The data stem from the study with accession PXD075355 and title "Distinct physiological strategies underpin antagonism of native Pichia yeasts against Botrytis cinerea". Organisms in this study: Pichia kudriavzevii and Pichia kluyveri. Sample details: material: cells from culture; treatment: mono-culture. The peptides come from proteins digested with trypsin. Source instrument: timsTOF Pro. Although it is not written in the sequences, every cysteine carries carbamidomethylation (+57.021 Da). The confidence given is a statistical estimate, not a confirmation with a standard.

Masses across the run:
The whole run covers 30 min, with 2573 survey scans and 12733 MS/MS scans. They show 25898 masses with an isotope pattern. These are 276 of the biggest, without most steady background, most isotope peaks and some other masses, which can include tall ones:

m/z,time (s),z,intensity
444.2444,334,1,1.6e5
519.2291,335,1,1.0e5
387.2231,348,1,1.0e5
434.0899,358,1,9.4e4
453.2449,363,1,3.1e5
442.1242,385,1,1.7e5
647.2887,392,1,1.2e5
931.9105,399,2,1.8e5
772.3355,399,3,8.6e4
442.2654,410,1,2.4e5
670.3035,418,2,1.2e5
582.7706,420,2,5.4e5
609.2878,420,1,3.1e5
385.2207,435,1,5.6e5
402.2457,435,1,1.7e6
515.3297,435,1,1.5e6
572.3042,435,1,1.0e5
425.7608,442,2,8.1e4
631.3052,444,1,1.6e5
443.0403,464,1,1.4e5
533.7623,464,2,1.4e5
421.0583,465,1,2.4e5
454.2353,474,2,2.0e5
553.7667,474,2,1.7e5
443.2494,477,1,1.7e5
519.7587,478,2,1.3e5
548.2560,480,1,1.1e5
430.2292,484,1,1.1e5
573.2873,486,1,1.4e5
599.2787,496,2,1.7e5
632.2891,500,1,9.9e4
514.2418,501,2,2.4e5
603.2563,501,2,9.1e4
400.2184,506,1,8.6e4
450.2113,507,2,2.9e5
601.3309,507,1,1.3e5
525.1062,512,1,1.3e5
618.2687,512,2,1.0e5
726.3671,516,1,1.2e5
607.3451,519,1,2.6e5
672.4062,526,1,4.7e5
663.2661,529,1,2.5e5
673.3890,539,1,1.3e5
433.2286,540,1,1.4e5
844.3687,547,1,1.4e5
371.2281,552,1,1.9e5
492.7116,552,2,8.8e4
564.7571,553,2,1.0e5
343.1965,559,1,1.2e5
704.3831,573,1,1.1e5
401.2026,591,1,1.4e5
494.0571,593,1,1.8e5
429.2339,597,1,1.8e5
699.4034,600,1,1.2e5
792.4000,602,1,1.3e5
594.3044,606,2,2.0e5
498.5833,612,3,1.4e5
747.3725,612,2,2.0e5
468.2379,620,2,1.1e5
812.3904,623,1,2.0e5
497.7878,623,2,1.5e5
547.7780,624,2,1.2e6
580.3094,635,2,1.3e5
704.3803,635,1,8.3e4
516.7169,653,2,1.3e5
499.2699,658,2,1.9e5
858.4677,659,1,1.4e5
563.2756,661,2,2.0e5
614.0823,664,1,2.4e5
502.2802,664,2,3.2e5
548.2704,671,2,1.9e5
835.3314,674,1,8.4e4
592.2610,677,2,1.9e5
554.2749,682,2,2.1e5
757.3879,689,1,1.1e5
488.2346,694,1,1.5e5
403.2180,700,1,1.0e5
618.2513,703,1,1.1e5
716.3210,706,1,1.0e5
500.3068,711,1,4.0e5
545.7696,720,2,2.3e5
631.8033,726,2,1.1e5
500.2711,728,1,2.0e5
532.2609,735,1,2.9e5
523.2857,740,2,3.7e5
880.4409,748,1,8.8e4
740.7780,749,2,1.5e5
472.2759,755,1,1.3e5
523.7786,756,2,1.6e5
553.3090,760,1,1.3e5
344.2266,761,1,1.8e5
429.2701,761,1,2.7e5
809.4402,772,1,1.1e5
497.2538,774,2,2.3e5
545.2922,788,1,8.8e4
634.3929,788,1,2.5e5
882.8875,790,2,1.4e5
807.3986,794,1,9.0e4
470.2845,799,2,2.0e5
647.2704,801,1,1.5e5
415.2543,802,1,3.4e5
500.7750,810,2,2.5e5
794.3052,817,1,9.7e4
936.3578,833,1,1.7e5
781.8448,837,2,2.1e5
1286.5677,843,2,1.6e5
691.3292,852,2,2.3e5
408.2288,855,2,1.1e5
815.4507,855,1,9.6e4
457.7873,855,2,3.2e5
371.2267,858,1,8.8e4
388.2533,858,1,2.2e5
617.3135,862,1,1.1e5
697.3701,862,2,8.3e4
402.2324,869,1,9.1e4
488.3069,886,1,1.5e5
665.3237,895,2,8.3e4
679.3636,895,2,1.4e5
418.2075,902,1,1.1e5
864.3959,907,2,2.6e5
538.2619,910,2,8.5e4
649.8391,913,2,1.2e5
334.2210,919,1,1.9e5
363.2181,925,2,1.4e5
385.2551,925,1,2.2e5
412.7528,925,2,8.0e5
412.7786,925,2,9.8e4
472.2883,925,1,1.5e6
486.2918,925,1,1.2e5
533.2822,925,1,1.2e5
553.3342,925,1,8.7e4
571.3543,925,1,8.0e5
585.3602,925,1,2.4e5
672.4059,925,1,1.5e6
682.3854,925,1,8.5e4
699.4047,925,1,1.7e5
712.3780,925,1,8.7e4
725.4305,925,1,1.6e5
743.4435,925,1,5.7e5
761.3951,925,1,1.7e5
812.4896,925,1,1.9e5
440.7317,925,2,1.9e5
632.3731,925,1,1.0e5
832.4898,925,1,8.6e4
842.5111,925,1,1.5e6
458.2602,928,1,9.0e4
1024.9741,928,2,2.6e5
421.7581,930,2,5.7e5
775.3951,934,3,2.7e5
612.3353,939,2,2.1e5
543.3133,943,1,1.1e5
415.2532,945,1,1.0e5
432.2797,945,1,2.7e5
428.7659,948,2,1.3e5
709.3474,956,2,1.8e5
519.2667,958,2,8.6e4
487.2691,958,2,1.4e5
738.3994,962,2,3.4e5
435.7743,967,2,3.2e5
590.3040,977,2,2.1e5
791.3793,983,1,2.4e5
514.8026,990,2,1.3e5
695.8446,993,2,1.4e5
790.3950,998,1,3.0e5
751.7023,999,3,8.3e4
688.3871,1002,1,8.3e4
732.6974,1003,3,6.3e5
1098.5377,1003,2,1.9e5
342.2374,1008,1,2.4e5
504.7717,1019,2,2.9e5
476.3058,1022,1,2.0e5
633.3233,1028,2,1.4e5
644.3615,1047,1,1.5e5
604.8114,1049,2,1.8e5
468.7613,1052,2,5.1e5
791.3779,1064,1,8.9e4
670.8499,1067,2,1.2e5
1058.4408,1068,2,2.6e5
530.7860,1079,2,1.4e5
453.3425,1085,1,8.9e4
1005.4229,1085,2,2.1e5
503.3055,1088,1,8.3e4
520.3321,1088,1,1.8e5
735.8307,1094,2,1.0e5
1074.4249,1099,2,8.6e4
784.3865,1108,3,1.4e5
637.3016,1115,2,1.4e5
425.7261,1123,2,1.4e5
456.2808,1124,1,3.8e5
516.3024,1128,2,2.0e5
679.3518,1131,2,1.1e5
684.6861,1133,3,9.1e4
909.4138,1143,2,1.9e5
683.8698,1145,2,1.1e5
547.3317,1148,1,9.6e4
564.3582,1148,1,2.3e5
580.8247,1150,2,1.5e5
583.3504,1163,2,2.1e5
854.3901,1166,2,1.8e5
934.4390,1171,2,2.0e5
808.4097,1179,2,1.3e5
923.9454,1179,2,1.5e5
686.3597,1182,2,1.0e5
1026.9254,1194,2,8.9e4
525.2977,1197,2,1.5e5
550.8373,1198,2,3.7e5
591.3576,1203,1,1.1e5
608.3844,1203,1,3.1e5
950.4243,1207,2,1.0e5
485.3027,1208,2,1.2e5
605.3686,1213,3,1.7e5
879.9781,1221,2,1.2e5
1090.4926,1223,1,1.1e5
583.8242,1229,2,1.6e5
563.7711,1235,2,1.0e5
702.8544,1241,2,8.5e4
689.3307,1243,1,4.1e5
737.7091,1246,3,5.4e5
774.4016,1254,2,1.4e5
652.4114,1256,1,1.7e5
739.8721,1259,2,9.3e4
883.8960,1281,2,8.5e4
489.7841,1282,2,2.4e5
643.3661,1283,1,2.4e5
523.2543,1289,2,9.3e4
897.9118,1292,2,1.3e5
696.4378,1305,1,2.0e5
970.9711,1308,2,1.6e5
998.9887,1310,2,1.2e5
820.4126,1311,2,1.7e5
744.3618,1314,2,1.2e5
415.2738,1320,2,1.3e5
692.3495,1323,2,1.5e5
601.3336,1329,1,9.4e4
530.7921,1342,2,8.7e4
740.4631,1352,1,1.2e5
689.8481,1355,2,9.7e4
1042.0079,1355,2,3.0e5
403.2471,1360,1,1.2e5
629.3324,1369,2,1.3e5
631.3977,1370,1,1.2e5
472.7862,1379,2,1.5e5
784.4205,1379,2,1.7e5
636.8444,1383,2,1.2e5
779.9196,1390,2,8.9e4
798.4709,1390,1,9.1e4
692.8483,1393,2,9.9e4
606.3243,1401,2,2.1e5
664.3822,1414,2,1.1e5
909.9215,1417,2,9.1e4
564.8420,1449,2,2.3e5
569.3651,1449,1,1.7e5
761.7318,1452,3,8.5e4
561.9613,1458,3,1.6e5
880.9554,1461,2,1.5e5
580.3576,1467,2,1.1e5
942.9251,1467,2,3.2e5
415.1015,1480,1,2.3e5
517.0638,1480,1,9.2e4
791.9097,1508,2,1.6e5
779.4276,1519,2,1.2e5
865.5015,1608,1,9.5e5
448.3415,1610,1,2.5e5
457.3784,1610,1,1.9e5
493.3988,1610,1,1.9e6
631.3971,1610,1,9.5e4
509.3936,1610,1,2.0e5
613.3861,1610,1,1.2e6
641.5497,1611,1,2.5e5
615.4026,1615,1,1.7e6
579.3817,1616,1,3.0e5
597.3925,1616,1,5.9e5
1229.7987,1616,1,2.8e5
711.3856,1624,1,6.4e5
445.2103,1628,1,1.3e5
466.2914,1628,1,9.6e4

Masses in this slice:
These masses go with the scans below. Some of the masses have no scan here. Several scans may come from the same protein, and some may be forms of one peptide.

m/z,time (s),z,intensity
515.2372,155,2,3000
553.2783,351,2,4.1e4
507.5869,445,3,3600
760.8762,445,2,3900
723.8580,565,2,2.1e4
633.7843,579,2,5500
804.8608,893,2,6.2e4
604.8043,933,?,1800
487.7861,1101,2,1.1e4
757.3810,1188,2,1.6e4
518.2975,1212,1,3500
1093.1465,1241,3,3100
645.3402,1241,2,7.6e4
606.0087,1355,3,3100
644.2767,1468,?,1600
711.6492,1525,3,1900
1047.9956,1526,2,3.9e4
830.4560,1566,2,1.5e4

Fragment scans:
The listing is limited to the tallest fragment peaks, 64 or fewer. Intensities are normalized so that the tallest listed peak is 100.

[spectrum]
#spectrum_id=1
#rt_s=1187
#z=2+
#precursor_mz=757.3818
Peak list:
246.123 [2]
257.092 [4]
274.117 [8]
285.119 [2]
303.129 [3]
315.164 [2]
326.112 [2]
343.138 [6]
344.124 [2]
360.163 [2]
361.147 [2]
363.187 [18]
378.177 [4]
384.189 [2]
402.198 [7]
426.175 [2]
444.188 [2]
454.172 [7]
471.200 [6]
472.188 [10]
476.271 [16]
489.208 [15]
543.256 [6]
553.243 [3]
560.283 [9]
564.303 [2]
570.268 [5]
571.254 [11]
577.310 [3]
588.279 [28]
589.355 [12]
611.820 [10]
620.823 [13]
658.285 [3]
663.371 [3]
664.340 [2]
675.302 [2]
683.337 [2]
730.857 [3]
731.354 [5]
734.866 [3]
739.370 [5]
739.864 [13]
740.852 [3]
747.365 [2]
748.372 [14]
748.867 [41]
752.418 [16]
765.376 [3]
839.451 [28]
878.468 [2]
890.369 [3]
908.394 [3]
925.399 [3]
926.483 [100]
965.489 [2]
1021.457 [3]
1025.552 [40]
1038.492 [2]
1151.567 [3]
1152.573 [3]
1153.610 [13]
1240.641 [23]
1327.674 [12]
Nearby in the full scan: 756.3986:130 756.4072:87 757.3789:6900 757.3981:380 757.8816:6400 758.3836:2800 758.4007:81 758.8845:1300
Top candidate: WSSQVSSYIISEK
Certainty: confident
Other contenders: none in contention
From: Peptidase A1 domain-containing protein (DAPK24_012900, A0AAV5R0B1)
Fragment assignments: a2 at 246.123, b2 at 274.117, internal-SSQ-H2O at 285.119, internal-SSQ at 303.129, internal-SQV at 315.164, b3-H2O at 343.138, b3 at 361.147, y3 at 363.187, internal-SSQV at 402.198, b4-H2O at 471.200, y4 at 476.271, b4 at 489.208, a5 at 560.283, b5-H2O at 570.268, b5-NH3 at 571.254, y10²⁺ at 577.310, b5 at 588.279, y5 at 589.355, y11-H2O²⁺ at 611.820, y11²⁺ at 620.823, b6-NH3 at 658.285, y12²⁺ at 664.340, prec-H2O²⁺ at 748.372, prec-NH3²⁺ at 748.867, y6 at 752.418, y7 at 839.451, b8 at 925.399, y8 at 926.483, b9-NH3 at 1021.457, y9 at 1025.552, b9 at 1038.492, b10 at 1151.567, b10 M+1 at 1152.573, y10 at 1153.610, y11 at 1240.641, y12 at 1327.674

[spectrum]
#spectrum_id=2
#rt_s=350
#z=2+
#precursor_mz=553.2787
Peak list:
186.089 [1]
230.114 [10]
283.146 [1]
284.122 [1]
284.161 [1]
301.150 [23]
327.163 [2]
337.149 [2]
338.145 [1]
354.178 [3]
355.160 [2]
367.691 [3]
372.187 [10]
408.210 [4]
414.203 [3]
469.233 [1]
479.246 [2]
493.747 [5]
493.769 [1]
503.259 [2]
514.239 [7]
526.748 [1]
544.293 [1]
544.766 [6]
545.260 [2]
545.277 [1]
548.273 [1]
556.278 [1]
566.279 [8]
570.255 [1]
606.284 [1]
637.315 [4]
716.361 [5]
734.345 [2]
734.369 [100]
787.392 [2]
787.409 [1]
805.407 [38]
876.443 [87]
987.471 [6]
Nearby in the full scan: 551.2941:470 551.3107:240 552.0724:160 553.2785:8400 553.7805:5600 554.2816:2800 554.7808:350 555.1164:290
Top candidate: TQAAPASASSSK
Certainty: confident
Other contenders: none in contention
From: Mdg1 protein (DAPK24_052470, A0AAV5RDG2)
Fragment assignments: b2 at 230.114, b3-NH3 at 284.122, b3 at 301.150, b4-H2O at 354.178, b4-NH3 at 355.160, y8²⁺ at 367.691, b4 at 372.187, y4 at 408.210, y5 at 479.246, y11-H2O²⁺ at 493.747, prec-NH3²⁺ at 544.766, y6-H2O at 548.273, y6 at 566.279, y7 at 637.315, y8-H2O at 716.361, y8 at 734.369, y9-H2O at 787.392, y9 at 805.407, y10 at 876.443, y11-NH3 at 987.471

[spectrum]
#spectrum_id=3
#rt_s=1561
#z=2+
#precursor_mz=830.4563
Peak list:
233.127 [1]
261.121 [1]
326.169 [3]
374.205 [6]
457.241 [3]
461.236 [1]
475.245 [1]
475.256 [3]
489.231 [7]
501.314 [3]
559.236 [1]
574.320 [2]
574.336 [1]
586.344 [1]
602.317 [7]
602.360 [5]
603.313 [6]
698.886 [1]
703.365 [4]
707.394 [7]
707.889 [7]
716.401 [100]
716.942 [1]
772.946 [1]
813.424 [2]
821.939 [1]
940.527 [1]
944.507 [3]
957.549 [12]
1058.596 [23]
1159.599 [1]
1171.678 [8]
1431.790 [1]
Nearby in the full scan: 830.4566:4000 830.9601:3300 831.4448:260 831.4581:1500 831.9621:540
Top candidate: DIPYLTQLNTNVLR
Certainty: confident
Other contenders: none in contention
From: 1,3-beta-glucanosyltransferase (DAPK24_008890, A0AAV5R0Y8)
Fragment assignments: internal-PY-CO at 233.127, internal-PY at 261.121, b3 at 326.169, internal-IPY at 374.205, internal-TQLN at 457.241, a4 at 461.236, internal-PYLT at 475.256, b4 at 489.231, y4 at 501.314, a5 at 574.320, y10²⁺ at 586.344, b5 at 602.317, y5 at 602.360, internal-PYLTQ at 603.313, b6 at 703.365, y12-H2O²⁺ at 707.394, y12-NH3²⁺ at 707.889, y6 at 716.401, y13²⁺ at 772.946, b7-H2O at 813.424, prec-NH3²⁺ at 821.939, y8-NH3 at 940.527, b8 at 944.507, y8 at 957.549, y9 at 1058.596, b10 at 1159.599, y10 at 1171.678, y12 at 1431.790

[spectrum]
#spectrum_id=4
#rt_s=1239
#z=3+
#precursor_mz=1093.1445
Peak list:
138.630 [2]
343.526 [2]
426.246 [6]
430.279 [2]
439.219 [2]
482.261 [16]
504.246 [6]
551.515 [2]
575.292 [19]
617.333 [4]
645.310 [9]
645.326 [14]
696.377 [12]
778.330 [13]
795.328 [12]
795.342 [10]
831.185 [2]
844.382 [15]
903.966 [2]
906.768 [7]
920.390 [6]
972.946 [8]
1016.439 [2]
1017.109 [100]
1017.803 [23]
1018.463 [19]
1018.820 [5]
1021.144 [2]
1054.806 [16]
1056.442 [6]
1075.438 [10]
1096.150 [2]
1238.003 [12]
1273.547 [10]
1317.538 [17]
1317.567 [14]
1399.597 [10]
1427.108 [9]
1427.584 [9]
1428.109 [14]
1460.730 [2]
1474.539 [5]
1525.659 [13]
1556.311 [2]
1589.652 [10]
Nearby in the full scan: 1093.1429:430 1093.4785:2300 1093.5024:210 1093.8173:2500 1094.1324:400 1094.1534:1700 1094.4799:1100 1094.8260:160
Top candidate: DIPVGYSANDDADTRVPSADYFSCGDNDIK
Certainty: possible
Other contenders: none in contention
From: 1,3-beta-glucanosyltransferase (DAPK24_008890, A0AAV5R0Y8), if the peptide is right
Fragment assignments: b5 at 482.261, a6 at 617.333, b6 at 645.326, y15²⁺ at 844.382, b19²⁺ at 972.946, y28³⁺ at 1017.109, y29³⁺ at 1054.806, y22²⁺ at 1238.003, y23²⁺ at 1273.547, y26²⁺ at 1427.108

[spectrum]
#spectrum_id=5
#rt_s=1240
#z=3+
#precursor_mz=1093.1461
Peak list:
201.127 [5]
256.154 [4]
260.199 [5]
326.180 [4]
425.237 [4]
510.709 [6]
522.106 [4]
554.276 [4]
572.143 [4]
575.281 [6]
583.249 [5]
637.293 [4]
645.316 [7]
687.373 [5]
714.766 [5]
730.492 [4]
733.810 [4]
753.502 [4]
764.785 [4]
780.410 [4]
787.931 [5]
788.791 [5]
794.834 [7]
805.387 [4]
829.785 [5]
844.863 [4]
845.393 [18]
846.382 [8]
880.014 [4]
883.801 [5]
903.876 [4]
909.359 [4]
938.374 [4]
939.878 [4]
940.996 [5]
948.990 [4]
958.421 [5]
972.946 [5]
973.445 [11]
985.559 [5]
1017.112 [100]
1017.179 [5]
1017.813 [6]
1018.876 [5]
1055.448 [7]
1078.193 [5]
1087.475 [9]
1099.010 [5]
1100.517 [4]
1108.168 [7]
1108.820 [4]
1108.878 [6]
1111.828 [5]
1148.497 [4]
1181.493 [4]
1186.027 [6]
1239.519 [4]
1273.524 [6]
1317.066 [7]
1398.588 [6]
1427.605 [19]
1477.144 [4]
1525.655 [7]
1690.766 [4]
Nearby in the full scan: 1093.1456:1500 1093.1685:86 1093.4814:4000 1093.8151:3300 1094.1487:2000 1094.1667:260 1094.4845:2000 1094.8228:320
Top candidate: DIPVGYSANDDADTRVPSADYFSCGDNDIK
Certainty: probable
Other contenders: none in contention
From: 1,3-beta-glucanosyltransferase (DAPK24_008890, A0AAV5R0Y8)
Fragment assignments: y2 at 260.199, b4 at 425.237, b6 at 645.316, y14²⁺ at 794.834, b16²⁺ at 845.393, b19²⁺ at 972.946, b19²⁺ M+1 at 973.445, y28³⁺ at 1017.112, y9 at 1055.448, prec-NH3³⁺ at 1087.475, y23²⁺ at 1273.524, y24²⁺ at 1317.066, y25²⁺ at 1398.588

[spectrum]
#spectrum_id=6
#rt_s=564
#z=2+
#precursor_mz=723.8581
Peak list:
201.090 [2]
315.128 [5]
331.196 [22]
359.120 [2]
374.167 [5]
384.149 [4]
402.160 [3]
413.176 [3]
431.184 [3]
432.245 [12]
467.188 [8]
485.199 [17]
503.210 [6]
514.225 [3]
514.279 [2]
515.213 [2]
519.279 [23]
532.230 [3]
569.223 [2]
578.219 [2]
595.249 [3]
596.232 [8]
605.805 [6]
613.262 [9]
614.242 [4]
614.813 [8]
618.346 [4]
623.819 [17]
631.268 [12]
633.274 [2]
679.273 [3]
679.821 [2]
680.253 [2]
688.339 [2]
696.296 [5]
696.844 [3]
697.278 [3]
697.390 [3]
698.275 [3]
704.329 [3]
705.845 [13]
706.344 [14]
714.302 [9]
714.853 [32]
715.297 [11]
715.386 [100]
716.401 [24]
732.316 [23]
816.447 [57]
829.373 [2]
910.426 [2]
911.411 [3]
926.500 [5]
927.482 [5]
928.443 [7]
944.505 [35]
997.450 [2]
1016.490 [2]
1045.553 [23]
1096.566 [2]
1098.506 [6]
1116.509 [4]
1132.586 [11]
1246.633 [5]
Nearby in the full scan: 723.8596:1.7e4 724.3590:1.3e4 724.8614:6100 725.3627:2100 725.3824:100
Top candidate: AENSTQTPVSTPSK
Certainty: confident
Other contenders: none in contention
From: Mdg1 protein (DAPK24_052470, A0AAV5RDG2)
Fragment assignments: b2 at 201.090, b3 at 315.128, y3 at 331.196, a4 at 374.167, b4-H2O at 384.149, b4 at 402.160, y4 at 432.245, b5-H2O at 485.199, b5 at 503.210, y10-H2O²⁺ at 514.279, y5 at 519.279, b6-H2O at 613.262, b6-NH3 at 614.242, y12-H2O²⁺ at 614.813, y6 at 618.346, y12²⁺ at 623.819, b6 at 631.268, y13-NH3²⁺ at 679.821, y13²⁺ at 688.339, y7-H2O at 697.390, b7-H2O at 714.302, prec-H2O²⁺ at 714.853, b7-NH3 at 715.297, b7 at 732.316, y8 at 816.447, b8 at 829.373, b9-H2O at 910.426, b9-NH3 at 911.411, y9-H2O at 926.500, y9-NH3 at 927.482, b9 at 928.443, y9 at 944.505, b10-H2O at 997.450, y10 at 1045.553, b11-H2O at 1098.506, b11 at 1116.509, y11 at 1132.586, y12 at 1246.633

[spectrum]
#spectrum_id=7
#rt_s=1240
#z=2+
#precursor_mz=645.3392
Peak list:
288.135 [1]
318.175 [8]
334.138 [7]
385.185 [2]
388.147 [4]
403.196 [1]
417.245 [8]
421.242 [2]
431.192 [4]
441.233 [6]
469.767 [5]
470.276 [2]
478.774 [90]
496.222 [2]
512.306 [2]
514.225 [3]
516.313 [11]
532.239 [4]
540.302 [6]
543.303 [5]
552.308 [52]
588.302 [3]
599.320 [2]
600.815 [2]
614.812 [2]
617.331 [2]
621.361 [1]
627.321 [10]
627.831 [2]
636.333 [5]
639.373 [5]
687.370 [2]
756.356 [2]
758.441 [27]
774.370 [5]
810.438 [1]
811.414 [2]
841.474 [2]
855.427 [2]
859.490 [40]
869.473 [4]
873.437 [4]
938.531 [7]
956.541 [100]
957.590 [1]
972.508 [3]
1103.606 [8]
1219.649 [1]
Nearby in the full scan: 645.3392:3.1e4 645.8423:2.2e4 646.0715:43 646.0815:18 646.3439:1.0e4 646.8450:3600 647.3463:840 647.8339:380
Top candidate: ADFPTIEVVGNK
Certainty: confident
Other contenders: none in contention
From: 1,3-beta-glucanosyltransferase (DAPK24_008890, A0AAV5R0Y8)
Fragment assignments: y3 at 318.175, b3 at 334.138, a4 at 403.196, y4 at 417.245, y8-H2O²⁺ at 421.242, b4 at 431.192, internal-PTIE at 441.233, y9-H2O²⁺ at 469.767, y9²⁺ at 478.774, b5-H2O at 514.225, y5 at 516.313, b5 at 532.239, internal-PTIEV at 540.302, y10-H2O²⁺ at 543.303, y10²⁺ at 552.308, y11-H2O²⁺ at 600.815, b6-H2O at 627.321, prec-H2O²⁺ at 636.333, internal-PTIEVV at 639.373, b7-H2O at 756.356, y7 at 758.441, b7 at 774.370, y8-H2O at 841.474, b8-H2O at 855.427, y8 at 859.490, b8 at 873.437, y9-H2O at 938.531, y9 at 956.541, b9 at 972.508, y10 at 1103.606

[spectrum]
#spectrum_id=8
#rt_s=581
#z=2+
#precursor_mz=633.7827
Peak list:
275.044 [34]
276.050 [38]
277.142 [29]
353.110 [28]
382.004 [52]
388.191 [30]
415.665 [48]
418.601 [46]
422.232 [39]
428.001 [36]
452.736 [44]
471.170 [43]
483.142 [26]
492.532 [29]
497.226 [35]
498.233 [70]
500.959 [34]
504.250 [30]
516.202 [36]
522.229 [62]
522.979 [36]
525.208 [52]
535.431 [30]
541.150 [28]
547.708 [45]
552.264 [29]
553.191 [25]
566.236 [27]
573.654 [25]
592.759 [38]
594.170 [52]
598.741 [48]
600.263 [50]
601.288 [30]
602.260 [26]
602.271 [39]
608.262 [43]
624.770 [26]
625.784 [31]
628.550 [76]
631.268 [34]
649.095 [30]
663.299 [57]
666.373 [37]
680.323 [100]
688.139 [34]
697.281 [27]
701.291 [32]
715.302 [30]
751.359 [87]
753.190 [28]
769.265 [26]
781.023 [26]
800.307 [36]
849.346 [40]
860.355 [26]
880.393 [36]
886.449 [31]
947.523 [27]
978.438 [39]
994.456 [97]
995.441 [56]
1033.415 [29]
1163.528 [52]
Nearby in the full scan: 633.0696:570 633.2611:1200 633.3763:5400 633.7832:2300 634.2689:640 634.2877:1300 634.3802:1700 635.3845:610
Top candidate: NSANEAQFEEK
Certainty: confident
Other contenders: none in contention
From: Hsp70 family ATPase (DAPK24_018700, A0AAV5R1K2)
Fragment assignments: b5 at 516.202, y4 at 552.264, prec-H2O²⁺ at 624.770, y5-NH3 at 663.299, y5 at 680.323, b7-H2O at 697.281, b7 at 715.302, y6 at 751.359, y7 at 880.393, y8 at 994.456

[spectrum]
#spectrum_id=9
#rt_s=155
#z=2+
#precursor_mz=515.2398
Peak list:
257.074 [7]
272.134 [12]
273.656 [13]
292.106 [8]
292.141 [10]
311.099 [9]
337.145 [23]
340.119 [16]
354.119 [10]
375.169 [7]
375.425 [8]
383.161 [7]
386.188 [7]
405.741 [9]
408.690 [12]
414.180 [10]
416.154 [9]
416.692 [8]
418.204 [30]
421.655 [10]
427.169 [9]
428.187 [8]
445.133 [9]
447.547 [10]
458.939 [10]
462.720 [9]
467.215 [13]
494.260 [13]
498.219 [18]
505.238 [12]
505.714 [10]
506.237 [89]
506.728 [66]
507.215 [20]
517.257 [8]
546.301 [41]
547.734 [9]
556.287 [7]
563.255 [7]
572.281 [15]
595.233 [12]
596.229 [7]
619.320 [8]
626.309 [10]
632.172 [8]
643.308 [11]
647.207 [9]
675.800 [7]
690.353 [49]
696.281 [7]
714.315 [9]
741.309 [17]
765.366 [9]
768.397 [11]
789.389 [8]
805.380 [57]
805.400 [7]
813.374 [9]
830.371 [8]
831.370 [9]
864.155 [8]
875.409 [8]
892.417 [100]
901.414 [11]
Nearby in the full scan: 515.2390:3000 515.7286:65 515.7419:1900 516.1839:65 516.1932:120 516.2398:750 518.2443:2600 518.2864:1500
Top candidate: HSDASGSVNR
Certainty: confident
Other contenders: none in contention
From: Ribosomal 40S subunit protein S19A (DAPK24_024980, A0AAV5R400)
Fragment assignments: y2-NH3 at 272.134, b3 at 340.119, b9²⁺ at 428.187, prec-H2O²⁺ at 506.237, prec-NH3²⁺ at 506.728, y6 at 619.320, y7 at 690.353, b8 at 741.309, y8 at 805.380, y9 at 892.417

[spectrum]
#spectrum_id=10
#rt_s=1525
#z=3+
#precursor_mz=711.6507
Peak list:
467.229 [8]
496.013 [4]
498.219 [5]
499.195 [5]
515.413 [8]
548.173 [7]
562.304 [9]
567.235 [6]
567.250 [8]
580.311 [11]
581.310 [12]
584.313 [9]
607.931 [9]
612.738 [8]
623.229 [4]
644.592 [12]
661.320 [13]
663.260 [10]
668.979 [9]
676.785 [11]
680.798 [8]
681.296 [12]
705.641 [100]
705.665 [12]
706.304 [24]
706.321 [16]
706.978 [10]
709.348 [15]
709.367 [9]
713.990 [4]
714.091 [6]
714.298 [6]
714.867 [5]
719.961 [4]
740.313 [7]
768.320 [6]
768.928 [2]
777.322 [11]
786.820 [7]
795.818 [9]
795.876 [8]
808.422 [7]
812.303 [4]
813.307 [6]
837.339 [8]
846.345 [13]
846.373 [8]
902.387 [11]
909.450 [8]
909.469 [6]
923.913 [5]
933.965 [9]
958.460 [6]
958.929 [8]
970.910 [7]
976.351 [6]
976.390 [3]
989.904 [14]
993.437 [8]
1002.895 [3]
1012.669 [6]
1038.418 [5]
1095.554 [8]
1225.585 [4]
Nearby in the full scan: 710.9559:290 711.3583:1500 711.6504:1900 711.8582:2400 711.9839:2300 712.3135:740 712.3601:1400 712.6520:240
Top candidate: ESIITDDPEWTVELYER and a potassium ion in place of a proton (+37.956 Da), position not fixed by the fragments
Certainty: probable
Other contenders: none in contention
From: 1,3-beta-glucanosyltransferase (DAPK24_008890, A0AAV5R0Y8)
Fragment assignments: y3 at 467.229, y4-H2O at 562.304, y4 at 580.311, y10²⁺ at 661.320, prec-H2O³⁺ at 705.641, y5 at 709.348, y12-NH3²⁺ at 786.820, y6 at 808.422, b7 at 812.303, y13-NH3²⁺ at 837.339, y14²⁺ at 902.387, y7 at 909.469, y15²⁺ at 958.929, y16-H2O²⁺ at 993.437, b9 at 1038.418, y8 at 1095.554

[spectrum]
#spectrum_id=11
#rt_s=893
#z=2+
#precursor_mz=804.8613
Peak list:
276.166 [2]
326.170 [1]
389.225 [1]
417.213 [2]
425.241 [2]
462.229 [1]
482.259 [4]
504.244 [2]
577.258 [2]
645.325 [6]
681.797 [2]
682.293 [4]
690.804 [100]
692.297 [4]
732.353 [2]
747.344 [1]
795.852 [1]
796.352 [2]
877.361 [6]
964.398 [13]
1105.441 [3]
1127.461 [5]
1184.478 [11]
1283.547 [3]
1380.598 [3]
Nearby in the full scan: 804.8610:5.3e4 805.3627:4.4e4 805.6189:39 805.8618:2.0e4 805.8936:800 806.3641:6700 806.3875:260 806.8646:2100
Top candidate: DIPVGYSANDDADTR
Certainty: confident
Other contenders: none in contention
From: 1,3-beta-glucanosyltransferase (DAPK24_008890, A0AAV5R0Y8)
Fragment assignments: y2 at 276.166, b3 at 326.170, internal-PVGY at 417.213, b4 at 425.241, y4 at 462.229, b5 at 482.259, internal-PVGYS at 504.244, y5 at 577.258, b6 at 645.325, y13-H2O²⁺ at 681.797, y13-NH3²⁺ at 682.293, y13²⁺ at 690.804, b7 at 732.353, y14²⁺ at 747.344, prec-H2O²⁺ at 795.852, prec-NH3²⁺ at 796.352, y8 at 877.361, y9 at 964.398, y10 at 1127.461, y11 at 1184.478, y12 at 1283.547, y13 at 1380.598

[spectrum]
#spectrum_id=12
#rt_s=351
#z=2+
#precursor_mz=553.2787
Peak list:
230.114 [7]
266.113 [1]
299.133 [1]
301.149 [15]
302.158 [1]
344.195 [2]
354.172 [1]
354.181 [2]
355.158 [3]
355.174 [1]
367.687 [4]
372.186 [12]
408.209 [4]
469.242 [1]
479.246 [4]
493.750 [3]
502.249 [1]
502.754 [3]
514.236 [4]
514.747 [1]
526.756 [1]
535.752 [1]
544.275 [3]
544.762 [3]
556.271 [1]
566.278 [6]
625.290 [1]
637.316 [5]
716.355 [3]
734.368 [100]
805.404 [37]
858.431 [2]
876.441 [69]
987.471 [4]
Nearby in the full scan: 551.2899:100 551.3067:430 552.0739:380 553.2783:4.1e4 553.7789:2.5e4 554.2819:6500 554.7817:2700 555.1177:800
The same precursor as scan 2 and at about the same time. Shared peaks include scan 2's y4, y5, y6, y7, y8, y8²⁺, y9 and y10.
Top candidate: TQAAPASASSSK
Certainty: confident
Other contenders: none in contention
From: Mdg1 protein (DAPK24_052470, A0AAV5RDG2)
Fragment assignments: b2 at 230.114, b3 at 301.149, a4 at 344.195, b4-H2O at 354.181, b4-NH3 at 355.158, y8²⁺ at 367.687, b4 at 372.186, y4 at 408.209, b5 at 469.242, y5 at 479.246, y11-H2O²⁺ at 493.750, y11²⁺ at 502.754, prec-H2O²⁺ at 544.275, prec-NH3²⁺ at 544.762, y6 at 566.278, y7 at 637.316, y8-H2O at 716.355, y8 at 734.368, y9 at 805.404, y10-H2O at 858.431, y10 at 876.441, y11-NH3 at 987.471

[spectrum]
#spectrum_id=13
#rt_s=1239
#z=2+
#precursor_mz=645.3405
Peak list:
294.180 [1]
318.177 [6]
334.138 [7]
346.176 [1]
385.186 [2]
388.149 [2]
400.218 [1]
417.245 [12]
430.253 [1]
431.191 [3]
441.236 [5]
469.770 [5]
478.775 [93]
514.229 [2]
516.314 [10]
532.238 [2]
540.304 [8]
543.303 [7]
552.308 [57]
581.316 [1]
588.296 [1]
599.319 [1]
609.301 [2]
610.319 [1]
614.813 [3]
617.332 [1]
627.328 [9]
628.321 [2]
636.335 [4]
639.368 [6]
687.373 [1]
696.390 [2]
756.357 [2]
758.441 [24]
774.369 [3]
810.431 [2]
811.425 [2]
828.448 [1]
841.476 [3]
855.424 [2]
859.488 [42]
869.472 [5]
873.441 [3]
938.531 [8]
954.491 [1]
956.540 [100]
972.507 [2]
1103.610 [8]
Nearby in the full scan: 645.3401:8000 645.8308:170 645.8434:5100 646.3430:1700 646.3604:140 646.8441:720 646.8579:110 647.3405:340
The same precursor as scan 7 and at about the same time. Shared peaks include scan 7's y4, y5, y7, y8, y9, y9²⁺, y10 and y10²⁺.
Top candidate: ADFPTIEVVGNK
Certainty: confident
Other contenders: none in contention
From: 1,3-beta-glucanosyltransferase (DAPK24_008890, A0AAV5R0Y8)
Fragment assignments: y3 at 318.177, b3 at 334.138, internal-FPT at 346.176, y4-NH3 at 400.218, y4 at 417.245, y8²⁺ at 430.253, b4 at 431.191, internal-PTIE at 441.236, y9-H2O²⁺ at 469.770, y9²⁺ at 478.775, b5-H2O at 514.229, y5 at 516.314, b5 at 532.238, internal-PTIEV at 540.304, y10-H2O²⁺ at 543.303, y10²⁺ at 552.308, prec-H2O²⁺ at 636.335, internal-PTIEVV at 639.368, b7-H2O at 756.357, y7 at 758.441, b7 at 774.369, y8-H2O at 841.476, b8-H2O at 855.424, y8 at 859.488, b8 at 873.441, y9-H2O at 938.531, b9-H2O at 954.491, y9 at 956.540, b9 at 972.507, y10 at 1103.610

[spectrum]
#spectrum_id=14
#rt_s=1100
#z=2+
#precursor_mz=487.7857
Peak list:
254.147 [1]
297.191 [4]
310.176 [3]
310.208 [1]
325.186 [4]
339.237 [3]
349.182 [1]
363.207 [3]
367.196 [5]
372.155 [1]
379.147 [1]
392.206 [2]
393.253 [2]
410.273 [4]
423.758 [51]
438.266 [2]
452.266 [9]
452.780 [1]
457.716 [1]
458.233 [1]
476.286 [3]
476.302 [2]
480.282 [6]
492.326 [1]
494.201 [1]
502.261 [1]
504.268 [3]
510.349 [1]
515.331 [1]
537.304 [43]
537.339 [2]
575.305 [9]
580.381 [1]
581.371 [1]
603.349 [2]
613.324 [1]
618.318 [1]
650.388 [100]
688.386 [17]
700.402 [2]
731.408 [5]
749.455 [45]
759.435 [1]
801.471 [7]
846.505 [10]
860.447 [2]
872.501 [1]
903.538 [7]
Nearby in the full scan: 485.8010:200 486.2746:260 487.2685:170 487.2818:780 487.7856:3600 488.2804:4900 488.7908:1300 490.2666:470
Top candidate: AGPVLGIGYK
Certainty: confident
Other contenders: none in contention
From: Peptidase A1 domain-containing protein (DAPK24_012900, A0AAV5R0B1)
Fragment assignments: a4 at 297.191, y2 at 310.176, b4 at 325.186, y3 at 367.196, a5 at 410.273, y8²⁺ at 423.758, b5 at 438.266, y9²⁺ at 452.266, y4 at 480.282, y5 at 537.304, internal-PVLGIG at 537.339, y6 at 650.388, y7 at 749.455, y8 at 846.505, y9 at 903.538

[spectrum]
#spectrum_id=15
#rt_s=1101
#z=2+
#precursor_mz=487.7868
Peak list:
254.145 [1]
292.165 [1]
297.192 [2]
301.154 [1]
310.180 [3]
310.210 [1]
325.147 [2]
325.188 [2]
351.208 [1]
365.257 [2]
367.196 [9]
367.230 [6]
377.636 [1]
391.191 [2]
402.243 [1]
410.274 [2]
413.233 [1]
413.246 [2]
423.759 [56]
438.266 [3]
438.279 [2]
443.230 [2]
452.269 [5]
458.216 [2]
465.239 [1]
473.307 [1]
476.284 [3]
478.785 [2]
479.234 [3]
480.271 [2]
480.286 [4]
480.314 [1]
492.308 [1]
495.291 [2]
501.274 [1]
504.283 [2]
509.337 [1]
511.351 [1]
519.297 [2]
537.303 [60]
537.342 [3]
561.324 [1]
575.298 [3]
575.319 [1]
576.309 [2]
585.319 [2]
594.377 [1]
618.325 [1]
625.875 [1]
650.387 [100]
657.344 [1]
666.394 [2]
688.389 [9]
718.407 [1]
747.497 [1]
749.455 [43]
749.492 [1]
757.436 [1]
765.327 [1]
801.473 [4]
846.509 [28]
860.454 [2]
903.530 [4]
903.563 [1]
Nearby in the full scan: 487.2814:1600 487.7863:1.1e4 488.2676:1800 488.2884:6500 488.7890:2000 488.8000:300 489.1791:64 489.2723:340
The same precursor as scan 14 and at about the same time. The peaks in common include that scan's y4, y5, y6, y7, y8, y8²⁺, y9 and y9²⁺.
Top candidate: AGPVLGIGYK
Certainty: confident
Other contenders: none in contention
From: Peptidase A1 domain-containing protein (DAPK24_012900, A0AAV5R0B1)
Fragment assignments: y2-H2O at 292.165, a4 at 297.192, y2 at 310.180, internal-PVL at 310.210, b4 at 325.188, y3 at 367.196, a5 at 410.274, y8²⁺ at 423.759, b5 at 438.266, y9²⁺ at 452.269, prec-H2O²⁺ at 478.785, y4 at 480.286, b6 at 495.291, y5 at 537.303, internal-PVLGIG at 537.342, y6 at 650.387, y7 at 749.455, y8 at 846.509, y9 at 903.530

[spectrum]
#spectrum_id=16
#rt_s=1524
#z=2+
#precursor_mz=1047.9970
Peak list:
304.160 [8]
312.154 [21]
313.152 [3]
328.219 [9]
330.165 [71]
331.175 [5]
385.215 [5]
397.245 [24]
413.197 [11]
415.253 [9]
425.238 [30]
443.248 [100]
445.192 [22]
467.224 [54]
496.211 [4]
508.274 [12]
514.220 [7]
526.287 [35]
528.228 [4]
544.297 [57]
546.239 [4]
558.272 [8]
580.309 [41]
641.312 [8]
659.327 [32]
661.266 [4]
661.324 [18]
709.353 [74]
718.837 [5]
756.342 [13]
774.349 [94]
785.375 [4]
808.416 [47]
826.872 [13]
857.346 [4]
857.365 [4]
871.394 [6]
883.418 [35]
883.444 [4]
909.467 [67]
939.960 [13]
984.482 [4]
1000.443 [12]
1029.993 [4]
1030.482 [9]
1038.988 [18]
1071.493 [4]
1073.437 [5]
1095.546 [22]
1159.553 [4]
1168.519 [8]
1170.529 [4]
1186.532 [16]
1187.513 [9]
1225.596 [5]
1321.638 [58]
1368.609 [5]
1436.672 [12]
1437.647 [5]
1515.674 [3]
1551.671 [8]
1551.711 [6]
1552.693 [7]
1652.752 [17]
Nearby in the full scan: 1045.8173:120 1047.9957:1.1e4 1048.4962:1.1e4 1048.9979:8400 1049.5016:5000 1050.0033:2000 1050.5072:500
Relative to scan 10, the neutral mass is about 37.95 Da lighter. Shared peaks include that scan's y3, y4, y5, y6, y7, y8 and y10²⁺. Shifted by that mass, divided by the ion's charge: that scan's b7 to 774.349, y14²⁺ to 883.418, y15²⁺ to 939.960.
Top candidate: ESIITDDPEWTVELYER
Certainty: confident
Other contenders: none in contention
From: 1,3-beta-glucanosyltransferase (DAPK24_008890, A0AAV5R0Y8)
Fragment assignments: y2 at 304.160, b3-H2O at 312.154, b3 at 330.165, a4 at 415.253, b4-H2O at 425.238, b4 at 443.248, internal-ITDD at 445.192, y3 at 467.224, b5-H2O at 526.287, b5 at 544.297, y4 at 580.309, b6-H2O at 641.312, b6 at 659.327, y10²⁺ at 661.324, y5 at 709.353, y11²⁺ at 718.837, b7-H2O at 756.342, b7 at 774.349, y6 at 808.416, y13²⁺ at 826.872, b8 at 871.394, y14²⁺ at 883.418, y7 at 909.467, y15²⁺ at 939.960, b9 at 1000.443, prec-H2O²⁺ at 1038.988, y8 at 1095.546, b10-H2O at 1168.519, b10 at 1186.532, y10 at 1321.638, b12-H2O at 1368.609, y11 at 1436.672, b13 at 1515.674, y12 at 1551.711, y13 at 1652.752

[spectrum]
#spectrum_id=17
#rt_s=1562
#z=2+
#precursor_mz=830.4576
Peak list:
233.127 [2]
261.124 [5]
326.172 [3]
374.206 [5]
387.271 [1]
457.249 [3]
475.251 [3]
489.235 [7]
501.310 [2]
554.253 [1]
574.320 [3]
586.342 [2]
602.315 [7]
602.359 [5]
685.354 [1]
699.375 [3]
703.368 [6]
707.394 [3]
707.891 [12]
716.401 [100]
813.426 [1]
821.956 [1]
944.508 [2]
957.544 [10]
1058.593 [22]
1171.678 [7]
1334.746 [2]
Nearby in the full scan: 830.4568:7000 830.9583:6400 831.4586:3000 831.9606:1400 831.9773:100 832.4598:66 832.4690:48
Same precursor as scan 3 and at about the same time. The peaks in common include scan 3's b8, y4, y5, y6, y8, y9, y10 and y10²⁺.
Top candidate: DIPYLTQLNTNVLR
Certainty: confident
Other contenders: none in contention
From: 1,3-beta-glucanosyltransferase (DAPK24_008890, A0AAV5R0Y8)
Fragment assignments: internal-PY-CO at 233.127, internal-PY at 261.124, b3 at 326.172, internal-IPY at 374.206, y3 at 387.271, internal-PYLT at 475.251, b4 at 489.235, y4 at 501.310, a5 at 574.320, y10²⁺ at 586.342, b5 at 602.315, y5 at 602.359, b6-H2O at 685.354, y6-NH3 at 699.375, b6 at 703.368, y12-H2O²⁺ at 707.394, y12-NH3²⁺ at 707.891, y6 at 716.401, b7-H2O at 813.426, prec-NH3²⁺ at 821.956, b8 at 944.508, y8 at 957.544, y9 at 1058.593, y10 at 1171.678, y11 at 1334.746

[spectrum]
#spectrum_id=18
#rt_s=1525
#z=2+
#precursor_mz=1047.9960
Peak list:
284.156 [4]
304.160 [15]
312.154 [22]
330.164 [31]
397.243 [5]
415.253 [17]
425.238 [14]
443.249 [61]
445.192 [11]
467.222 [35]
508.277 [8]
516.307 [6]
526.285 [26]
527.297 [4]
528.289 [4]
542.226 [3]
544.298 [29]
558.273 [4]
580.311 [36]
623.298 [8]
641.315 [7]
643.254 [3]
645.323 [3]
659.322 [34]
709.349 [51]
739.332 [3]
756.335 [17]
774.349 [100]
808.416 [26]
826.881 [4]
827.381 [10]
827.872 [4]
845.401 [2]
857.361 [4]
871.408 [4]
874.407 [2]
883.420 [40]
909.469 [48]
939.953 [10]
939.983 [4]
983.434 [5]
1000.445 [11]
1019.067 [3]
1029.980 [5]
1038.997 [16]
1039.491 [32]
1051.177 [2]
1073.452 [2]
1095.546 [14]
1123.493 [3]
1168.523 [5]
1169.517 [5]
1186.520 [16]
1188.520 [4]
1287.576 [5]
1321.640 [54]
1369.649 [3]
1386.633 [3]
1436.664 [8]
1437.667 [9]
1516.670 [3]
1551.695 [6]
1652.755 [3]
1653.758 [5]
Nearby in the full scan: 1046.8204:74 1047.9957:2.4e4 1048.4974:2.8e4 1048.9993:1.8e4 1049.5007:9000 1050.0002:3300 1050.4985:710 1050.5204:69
Same precursor as scan 16 and at about the same time. Recurring here: scan 16's y8, y10, y11, y12, y13, y13²⁺, y14²⁺ and y15²⁺.
Top candidate: ESIITDDPEWTVELYER
Certainty: confident
Other contenders: none in contention
From: 1,3-beta-glucanosyltransferase (DAPK24_008890, A0AAV5R0Y8)
Fragment assignments: y2 at 304.160, b3-H2O at 312.154, b3 at 330.164, a4 at 415.253, b4-H2O at 425.238, b4 at 443.249, internal-ITDD at 445.192, y3 at 467.222, b5-H2O at 526.285, b5 at 544.298, y4 at 580.311, b6-H2O at 641.315, b6 at 659.322, y5 at 709.349, b7-H2O at 756.335, b7 at 774.349, y6 at 808.416, y13²⁺ at 826.881, b8 at 871.408, y14-H2O²⁺ at 874.407, y14²⁺ at 883.420, y7 at 909.469, y15²⁺ at 939.953, b9 at 1000.445, prec-H2O²⁺ at 1038.997, prec-NH3²⁺ at 1039.491, y8 at 1095.546, b10-H2O at 1168.523, b10-H2O M+1 at 1169.517, b10 at 1186.520, b11 at 1287.576, y10 at 1321.640, b12 at 1386.633, y11 at 1436.664, y11 M+1 at 1437.667, y12 at 1551.695, y13 at 1652.755, y13 M+1 at 1653.758

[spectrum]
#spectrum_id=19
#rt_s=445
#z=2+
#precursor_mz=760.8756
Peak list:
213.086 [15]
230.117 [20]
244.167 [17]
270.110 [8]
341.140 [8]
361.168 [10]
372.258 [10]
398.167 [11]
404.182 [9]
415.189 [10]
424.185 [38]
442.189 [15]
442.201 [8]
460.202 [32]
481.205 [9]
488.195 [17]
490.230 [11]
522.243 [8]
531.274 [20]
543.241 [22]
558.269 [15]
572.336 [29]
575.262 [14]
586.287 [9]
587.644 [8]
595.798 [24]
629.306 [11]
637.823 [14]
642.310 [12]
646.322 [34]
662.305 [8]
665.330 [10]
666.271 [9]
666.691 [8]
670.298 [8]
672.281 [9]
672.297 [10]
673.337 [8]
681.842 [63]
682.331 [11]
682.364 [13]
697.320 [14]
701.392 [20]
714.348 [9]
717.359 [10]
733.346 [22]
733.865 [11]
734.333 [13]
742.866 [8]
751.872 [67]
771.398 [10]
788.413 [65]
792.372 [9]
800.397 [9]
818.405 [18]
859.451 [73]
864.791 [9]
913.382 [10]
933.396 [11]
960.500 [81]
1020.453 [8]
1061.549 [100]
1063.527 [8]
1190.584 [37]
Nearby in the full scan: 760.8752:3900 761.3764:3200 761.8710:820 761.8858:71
Top candidate: SAATETTASEAEKPK
Certainty: confident
Other contenders: none in contention
From: Mdg1 protein (DAPK24_052470, A0AAV5RDG2)
Fragment assignments: b3 at 230.117, y2 at 244.167, y3 at 372.258, b5-H2O at 442.189, b5 at 460.202, y10²⁺ at 531.274, b6-H2O at 543.241, y5 at 572.336, y11²⁺ at 595.798, y12²⁺ at 646.322, b7 at 662.305, y13-NH3²⁺ at 673.337, y13²⁺ at 681.842, y6 at 701.392, y14²⁺ at 717.359, b8 at 733.346, prec-H2O²⁺ at 751.872, y7-NH3 at 771.398, y7 at 788.413, y8 at 859.451, y9 at 960.500, b11 at 1020.453, y10 at 1061.549, y11 at 1190.584

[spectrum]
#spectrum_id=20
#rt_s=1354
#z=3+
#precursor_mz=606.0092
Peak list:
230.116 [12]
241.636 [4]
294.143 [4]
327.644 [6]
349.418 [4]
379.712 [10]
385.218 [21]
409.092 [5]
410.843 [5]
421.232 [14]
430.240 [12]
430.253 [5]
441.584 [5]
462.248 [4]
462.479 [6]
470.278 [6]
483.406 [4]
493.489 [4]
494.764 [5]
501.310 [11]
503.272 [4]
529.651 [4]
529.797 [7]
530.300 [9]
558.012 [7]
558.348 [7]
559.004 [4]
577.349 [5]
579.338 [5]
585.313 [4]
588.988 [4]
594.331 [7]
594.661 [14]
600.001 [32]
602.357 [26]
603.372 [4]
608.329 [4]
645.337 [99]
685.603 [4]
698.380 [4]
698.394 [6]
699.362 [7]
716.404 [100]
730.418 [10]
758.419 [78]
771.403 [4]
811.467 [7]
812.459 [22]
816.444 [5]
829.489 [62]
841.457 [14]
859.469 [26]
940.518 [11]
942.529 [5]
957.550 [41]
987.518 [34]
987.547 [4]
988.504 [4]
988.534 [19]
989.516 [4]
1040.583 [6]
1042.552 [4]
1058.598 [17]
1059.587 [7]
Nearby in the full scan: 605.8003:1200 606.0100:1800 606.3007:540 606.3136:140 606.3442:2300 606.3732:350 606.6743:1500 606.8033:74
Against scan 17, the neutral mass is about 156.11 Da heavier. The peaks in common include scan 17's y4, y5, y6, y8 and y9. Moved by the same mass: that scan's b4 to 645.337 (b5 here), b5 to 758.419 (b6 here), b6 to 859.469 (b7 here).
Top candidate: RDIPYLTQLNTNVLR
Certainty: confident
Other contenders: none in contention
From: 1,3-beta-glucanosyltransferase (DAPK24_008890, A0AAV5R0Y8)
Fragment assignments: internal-TQ at 230.116, b4²⁺ at 241.636, b6²⁺ at 379.712, b3 at 385.218, b7-H2O²⁺ at 421.232, b7²⁺ at 430.240, y8-H2O²⁺ at 470.278, y4 at 501.310, y9²⁺ at 529.797, y9²⁺ M+1 at 530.300, y10-H2O²⁺ at 577.349, prec-H2O³⁺ at 600.001, y5 at 602.357, b5 at 645.337, y6-H2O at 698.394, y6 at 716.404, a6 at 730.418, b6 at 758.419, y7-H2O at 811.467, y7-NH3 at 812.459, y7 at 829.489, b7-H2O at 841.457, b7 at 859.469, y8-NH3 at 940.518, y8 at 957.550, b8 at 987.518, y9-H2O at 1040.583, y9 at 1058.598

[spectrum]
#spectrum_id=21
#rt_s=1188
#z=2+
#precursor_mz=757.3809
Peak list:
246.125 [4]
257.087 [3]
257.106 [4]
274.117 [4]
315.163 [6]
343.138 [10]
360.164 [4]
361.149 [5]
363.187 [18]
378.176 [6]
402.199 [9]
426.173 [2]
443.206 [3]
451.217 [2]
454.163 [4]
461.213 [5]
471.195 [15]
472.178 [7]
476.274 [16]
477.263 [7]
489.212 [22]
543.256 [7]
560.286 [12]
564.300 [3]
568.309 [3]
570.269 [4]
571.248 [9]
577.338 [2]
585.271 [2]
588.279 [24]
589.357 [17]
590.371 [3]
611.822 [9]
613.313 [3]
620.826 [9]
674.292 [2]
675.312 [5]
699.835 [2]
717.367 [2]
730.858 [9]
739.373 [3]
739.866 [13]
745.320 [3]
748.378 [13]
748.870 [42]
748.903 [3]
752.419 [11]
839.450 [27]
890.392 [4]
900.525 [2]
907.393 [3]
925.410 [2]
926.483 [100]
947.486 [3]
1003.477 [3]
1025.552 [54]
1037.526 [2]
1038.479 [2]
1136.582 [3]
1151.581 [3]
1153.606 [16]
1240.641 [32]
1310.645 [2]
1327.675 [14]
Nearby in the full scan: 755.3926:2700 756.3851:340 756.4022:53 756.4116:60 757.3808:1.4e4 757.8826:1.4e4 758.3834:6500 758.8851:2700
Same precursor as scan 1 and at about the same time. Recurring here: that scan's y6, y7, y8, y9, y10, y11, y11²⁺ and y12.
Top candidate: WSSQVSSYIISEK
Certainty: confident
Other contenders: none in contention
From: Peptidase A1 domain-containing protein (DAPK24_012900, A0AAV5R0B1)
Fragment assignments: a2 at 246.125, b2 at 274.117, b3-H2O at 343.138, b3 at 361.149, y3 at 363.187, internal-SSQV at 402.199, internal-SSYI at 451.217, a4 at 461.213, b4-H2O at 471.195, b4-NH3 at 472.178, y4 at 476.274, b4 at 489.212, a5 at 560.286, y10-H2O²⁺ at 568.309, b5-H2O at 570.269, b5-NH3 at 571.248, b5 at 588.279, y5 at 589.357, y11-H2O²⁺ at 611.822, y11²⁺ at 620.826, b6 at 675.312, b7-NH3 at 745.320, prec-H2O²⁺ at 748.378, prec-NH3²⁺ at 748.870, y6 at 752.419, y7 at 839.450, b8-H2O at 907.393, b8 at 925.410, y8 at 926.483, y9 at 1025.552, b9 at 1038.479, y10-NH3 at 1136.582, b10 at 1151.581, y10 at 1153.606, y11 at 1240.641, y12-NH3 at 1310.645, y12 at 1327.675

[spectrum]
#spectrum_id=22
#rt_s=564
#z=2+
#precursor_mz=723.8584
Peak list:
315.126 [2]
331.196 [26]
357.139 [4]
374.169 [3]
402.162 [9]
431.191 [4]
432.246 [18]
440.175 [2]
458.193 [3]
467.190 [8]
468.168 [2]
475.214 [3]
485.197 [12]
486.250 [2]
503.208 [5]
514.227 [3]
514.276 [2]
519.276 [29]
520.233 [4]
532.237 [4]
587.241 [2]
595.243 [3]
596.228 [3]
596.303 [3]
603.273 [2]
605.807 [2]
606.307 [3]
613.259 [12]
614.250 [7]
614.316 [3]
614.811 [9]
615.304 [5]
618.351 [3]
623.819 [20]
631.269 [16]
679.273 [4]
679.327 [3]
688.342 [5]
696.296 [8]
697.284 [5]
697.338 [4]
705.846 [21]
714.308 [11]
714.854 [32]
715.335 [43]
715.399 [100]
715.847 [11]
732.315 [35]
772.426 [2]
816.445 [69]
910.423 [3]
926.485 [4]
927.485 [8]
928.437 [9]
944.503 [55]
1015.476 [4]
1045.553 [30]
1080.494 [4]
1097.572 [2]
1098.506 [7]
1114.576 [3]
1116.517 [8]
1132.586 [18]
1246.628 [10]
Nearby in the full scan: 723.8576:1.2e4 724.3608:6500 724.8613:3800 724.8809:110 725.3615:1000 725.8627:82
The same precursor as scan 6 and at about the same time. The peaks in common include that scan's y6, y8, y9, y10, y11, y12, y12²⁺ and y13²⁺.
Top candidate: AENSTQTPVSTPSK
Certainty: confident
Other contenders: none in contention
From: Mdg1 protein (DAPK24_052470, A0AAV5RDG2)
Fragment assignments: b3 at 315.126, y3 at 331.196, a4 at 374.169, b4 at 402.162, internal-NSTQ at 431.191, y4 at 432.246, a5 at 475.214, b5-H2O at 485.197, b5 at 503.208, y10-H2O²⁺ at 514.276, y5 at 519.276, a6 at 603.273, b6-H2O at 613.259, b6-NH3 at 614.250, y12-H2O²⁺ at 614.811, y12-NH3²⁺ at 615.304, y6 at 618.351, y12²⁺ at 623.819, b6 at 631.269, y13-H2O²⁺ at 679.327, y13²⁺ at 688.342, b7-H2O at 714.308, prec-H2O²⁺ at 714.854, prec-NH3²⁺ at 715.335, y7 at 715.399, b7 at 732.315, y8 at 816.445, b9-H2O at 910.423, y9-H2O at 926.485, y9-NH3 at 927.485, b9 at 928.437, y9 at 944.503, b10 at 1015.476, y10 at 1045.553, b11-H2O at 1098.506, y11-H2O at 1114.576, b11 at 1116.517, y11 at 1132.586, y12 at 1246.628

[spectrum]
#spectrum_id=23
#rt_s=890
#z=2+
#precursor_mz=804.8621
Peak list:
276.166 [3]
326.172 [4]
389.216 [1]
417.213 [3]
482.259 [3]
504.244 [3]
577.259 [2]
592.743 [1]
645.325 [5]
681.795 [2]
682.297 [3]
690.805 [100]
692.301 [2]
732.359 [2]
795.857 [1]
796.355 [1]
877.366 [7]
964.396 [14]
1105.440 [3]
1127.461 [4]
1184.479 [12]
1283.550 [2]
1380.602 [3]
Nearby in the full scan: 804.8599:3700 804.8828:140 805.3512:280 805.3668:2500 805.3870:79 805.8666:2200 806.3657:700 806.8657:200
Same precursor as scan 11 and at about the same time. Recurring here: that scan's y5, y8, y9, y10, y11, y12, y13 and y13²⁺.
Top candidate: DIPVGYSANDDADTR
Certainty: confident
Other contenders: none in contention
From: 1,3-beta-glucanosyltransferase (DAPK24_008890, A0AAV5R0Y8)
Fragment assignments: y2 at 276.166, b3 at 326.172, internal-PVGY at 417.213, b5 at 482.259, internal-PVGYS at 504.244, y5 at 577.259, y11²⁺ at 592.743, b6 at 645.325, y13-H2O²⁺ at 681.795, y13-NH3²⁺ at 682.297, y13²⁺ at 690.805, b7 at 732.359, prec-H2O²⁺ at 795.857, prec-NH3²⁺ at 796.355, y8 at 877.366, y9 at 964.396, y10 at 1127.461, y11 at 1184.479, y12 at 1283.550, y13 at 1380.602

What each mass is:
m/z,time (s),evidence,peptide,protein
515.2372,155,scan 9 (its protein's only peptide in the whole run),HSDASGSVNR,Ribosomal 40S subunit protein S19A (A0AAV5R400) (rests on one peptide)
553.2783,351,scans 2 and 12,TQAAPASASSSK,Mdg1 protein (A0AAV5RDG2)
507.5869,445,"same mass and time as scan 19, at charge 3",SAATETTASEAEKPK,Mdg1 protein (A0AAV5RDG2)
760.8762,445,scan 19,SAATETTASEAEKPK,Mdg1 protein (A0AAV5RDG2)
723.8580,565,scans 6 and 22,AENSTQTPVSTPSK,Mdg1 protein (A0AAV5RDG2)
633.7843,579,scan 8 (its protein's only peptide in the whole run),NSANEAQFEEK,Hsp70 family ATPase (A0AAV5R1K2) (rests on one peptide)
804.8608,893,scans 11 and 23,DIPVGYSANDDADTR,"1,3-beta-glucanosyltransferase (A0AAV5R0Y8)"
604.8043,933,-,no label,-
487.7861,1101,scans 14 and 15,AGPVLGIGYK,Peptidase A1 domain-containing protein (A0AAV5R0B1)
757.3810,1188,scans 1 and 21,WSSQVSSYIISEK,Peptidase A1 domain-containing protein (A0AAV5R0B1)
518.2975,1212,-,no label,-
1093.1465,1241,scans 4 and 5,DIPVGYSANDDADTRVPSADYFSCGDNDIK,"1,3-beta-glucanosyltransferase (A0AAV5R0Y8)"
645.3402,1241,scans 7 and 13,ADFPTIEVVGNK,"1,3-beta-glucanosyltransferase (A0AAV5R0Y8)"
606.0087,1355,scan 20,RDIPYLTQLNTNVLR,"1,3-beta-glucanosyltransferase (A0AAV5R0Y8)"
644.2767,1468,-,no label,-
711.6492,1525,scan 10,"ESIITDDPEWTVELYER, carrying a potassium ion in place of a proton (+37.956 Da) at an undetermined site","1,3-beta-glucanosyltransferase (A0AAV5R0Y8)"
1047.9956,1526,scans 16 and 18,ESIITDDPEWTVELYER,"1,3-beta-glucanosyltransferase (A0AAV5R0Y8)"
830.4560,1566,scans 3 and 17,DIPYLTQLNTNVLR,"1,3-beta-glucanosyltransferase (A0AAV5R0Y8)"

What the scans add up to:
- Scans 1, 14, 15 and 21: 2 peptides of Peptidase A1 domain-containing protein (DAPK24_012900, A0AAV5R0B1). These scans cover residues 239-248 and 386-398 of its 548 residues.
- Scans 2, 6, 12, 19 and 22: 3 peptides of Mdg1 protein (DAPK24_052470, A0AAV5RDG2). These scans cover residues 193-207, 228-241 and 246-257 of its 274 residues.
- Scans 3, 5, 7, 10, 11, 13, 16, 17, 18, 20 and 23: 6 peptides of 1,3-beta-glucanosyltransferase (DAPK24_008890, A0AAV5R0Y8). These scans cover residues 22-33, 75-89, 122-138 and 192-221 of its 551 residues. Scan 4 may belong here too.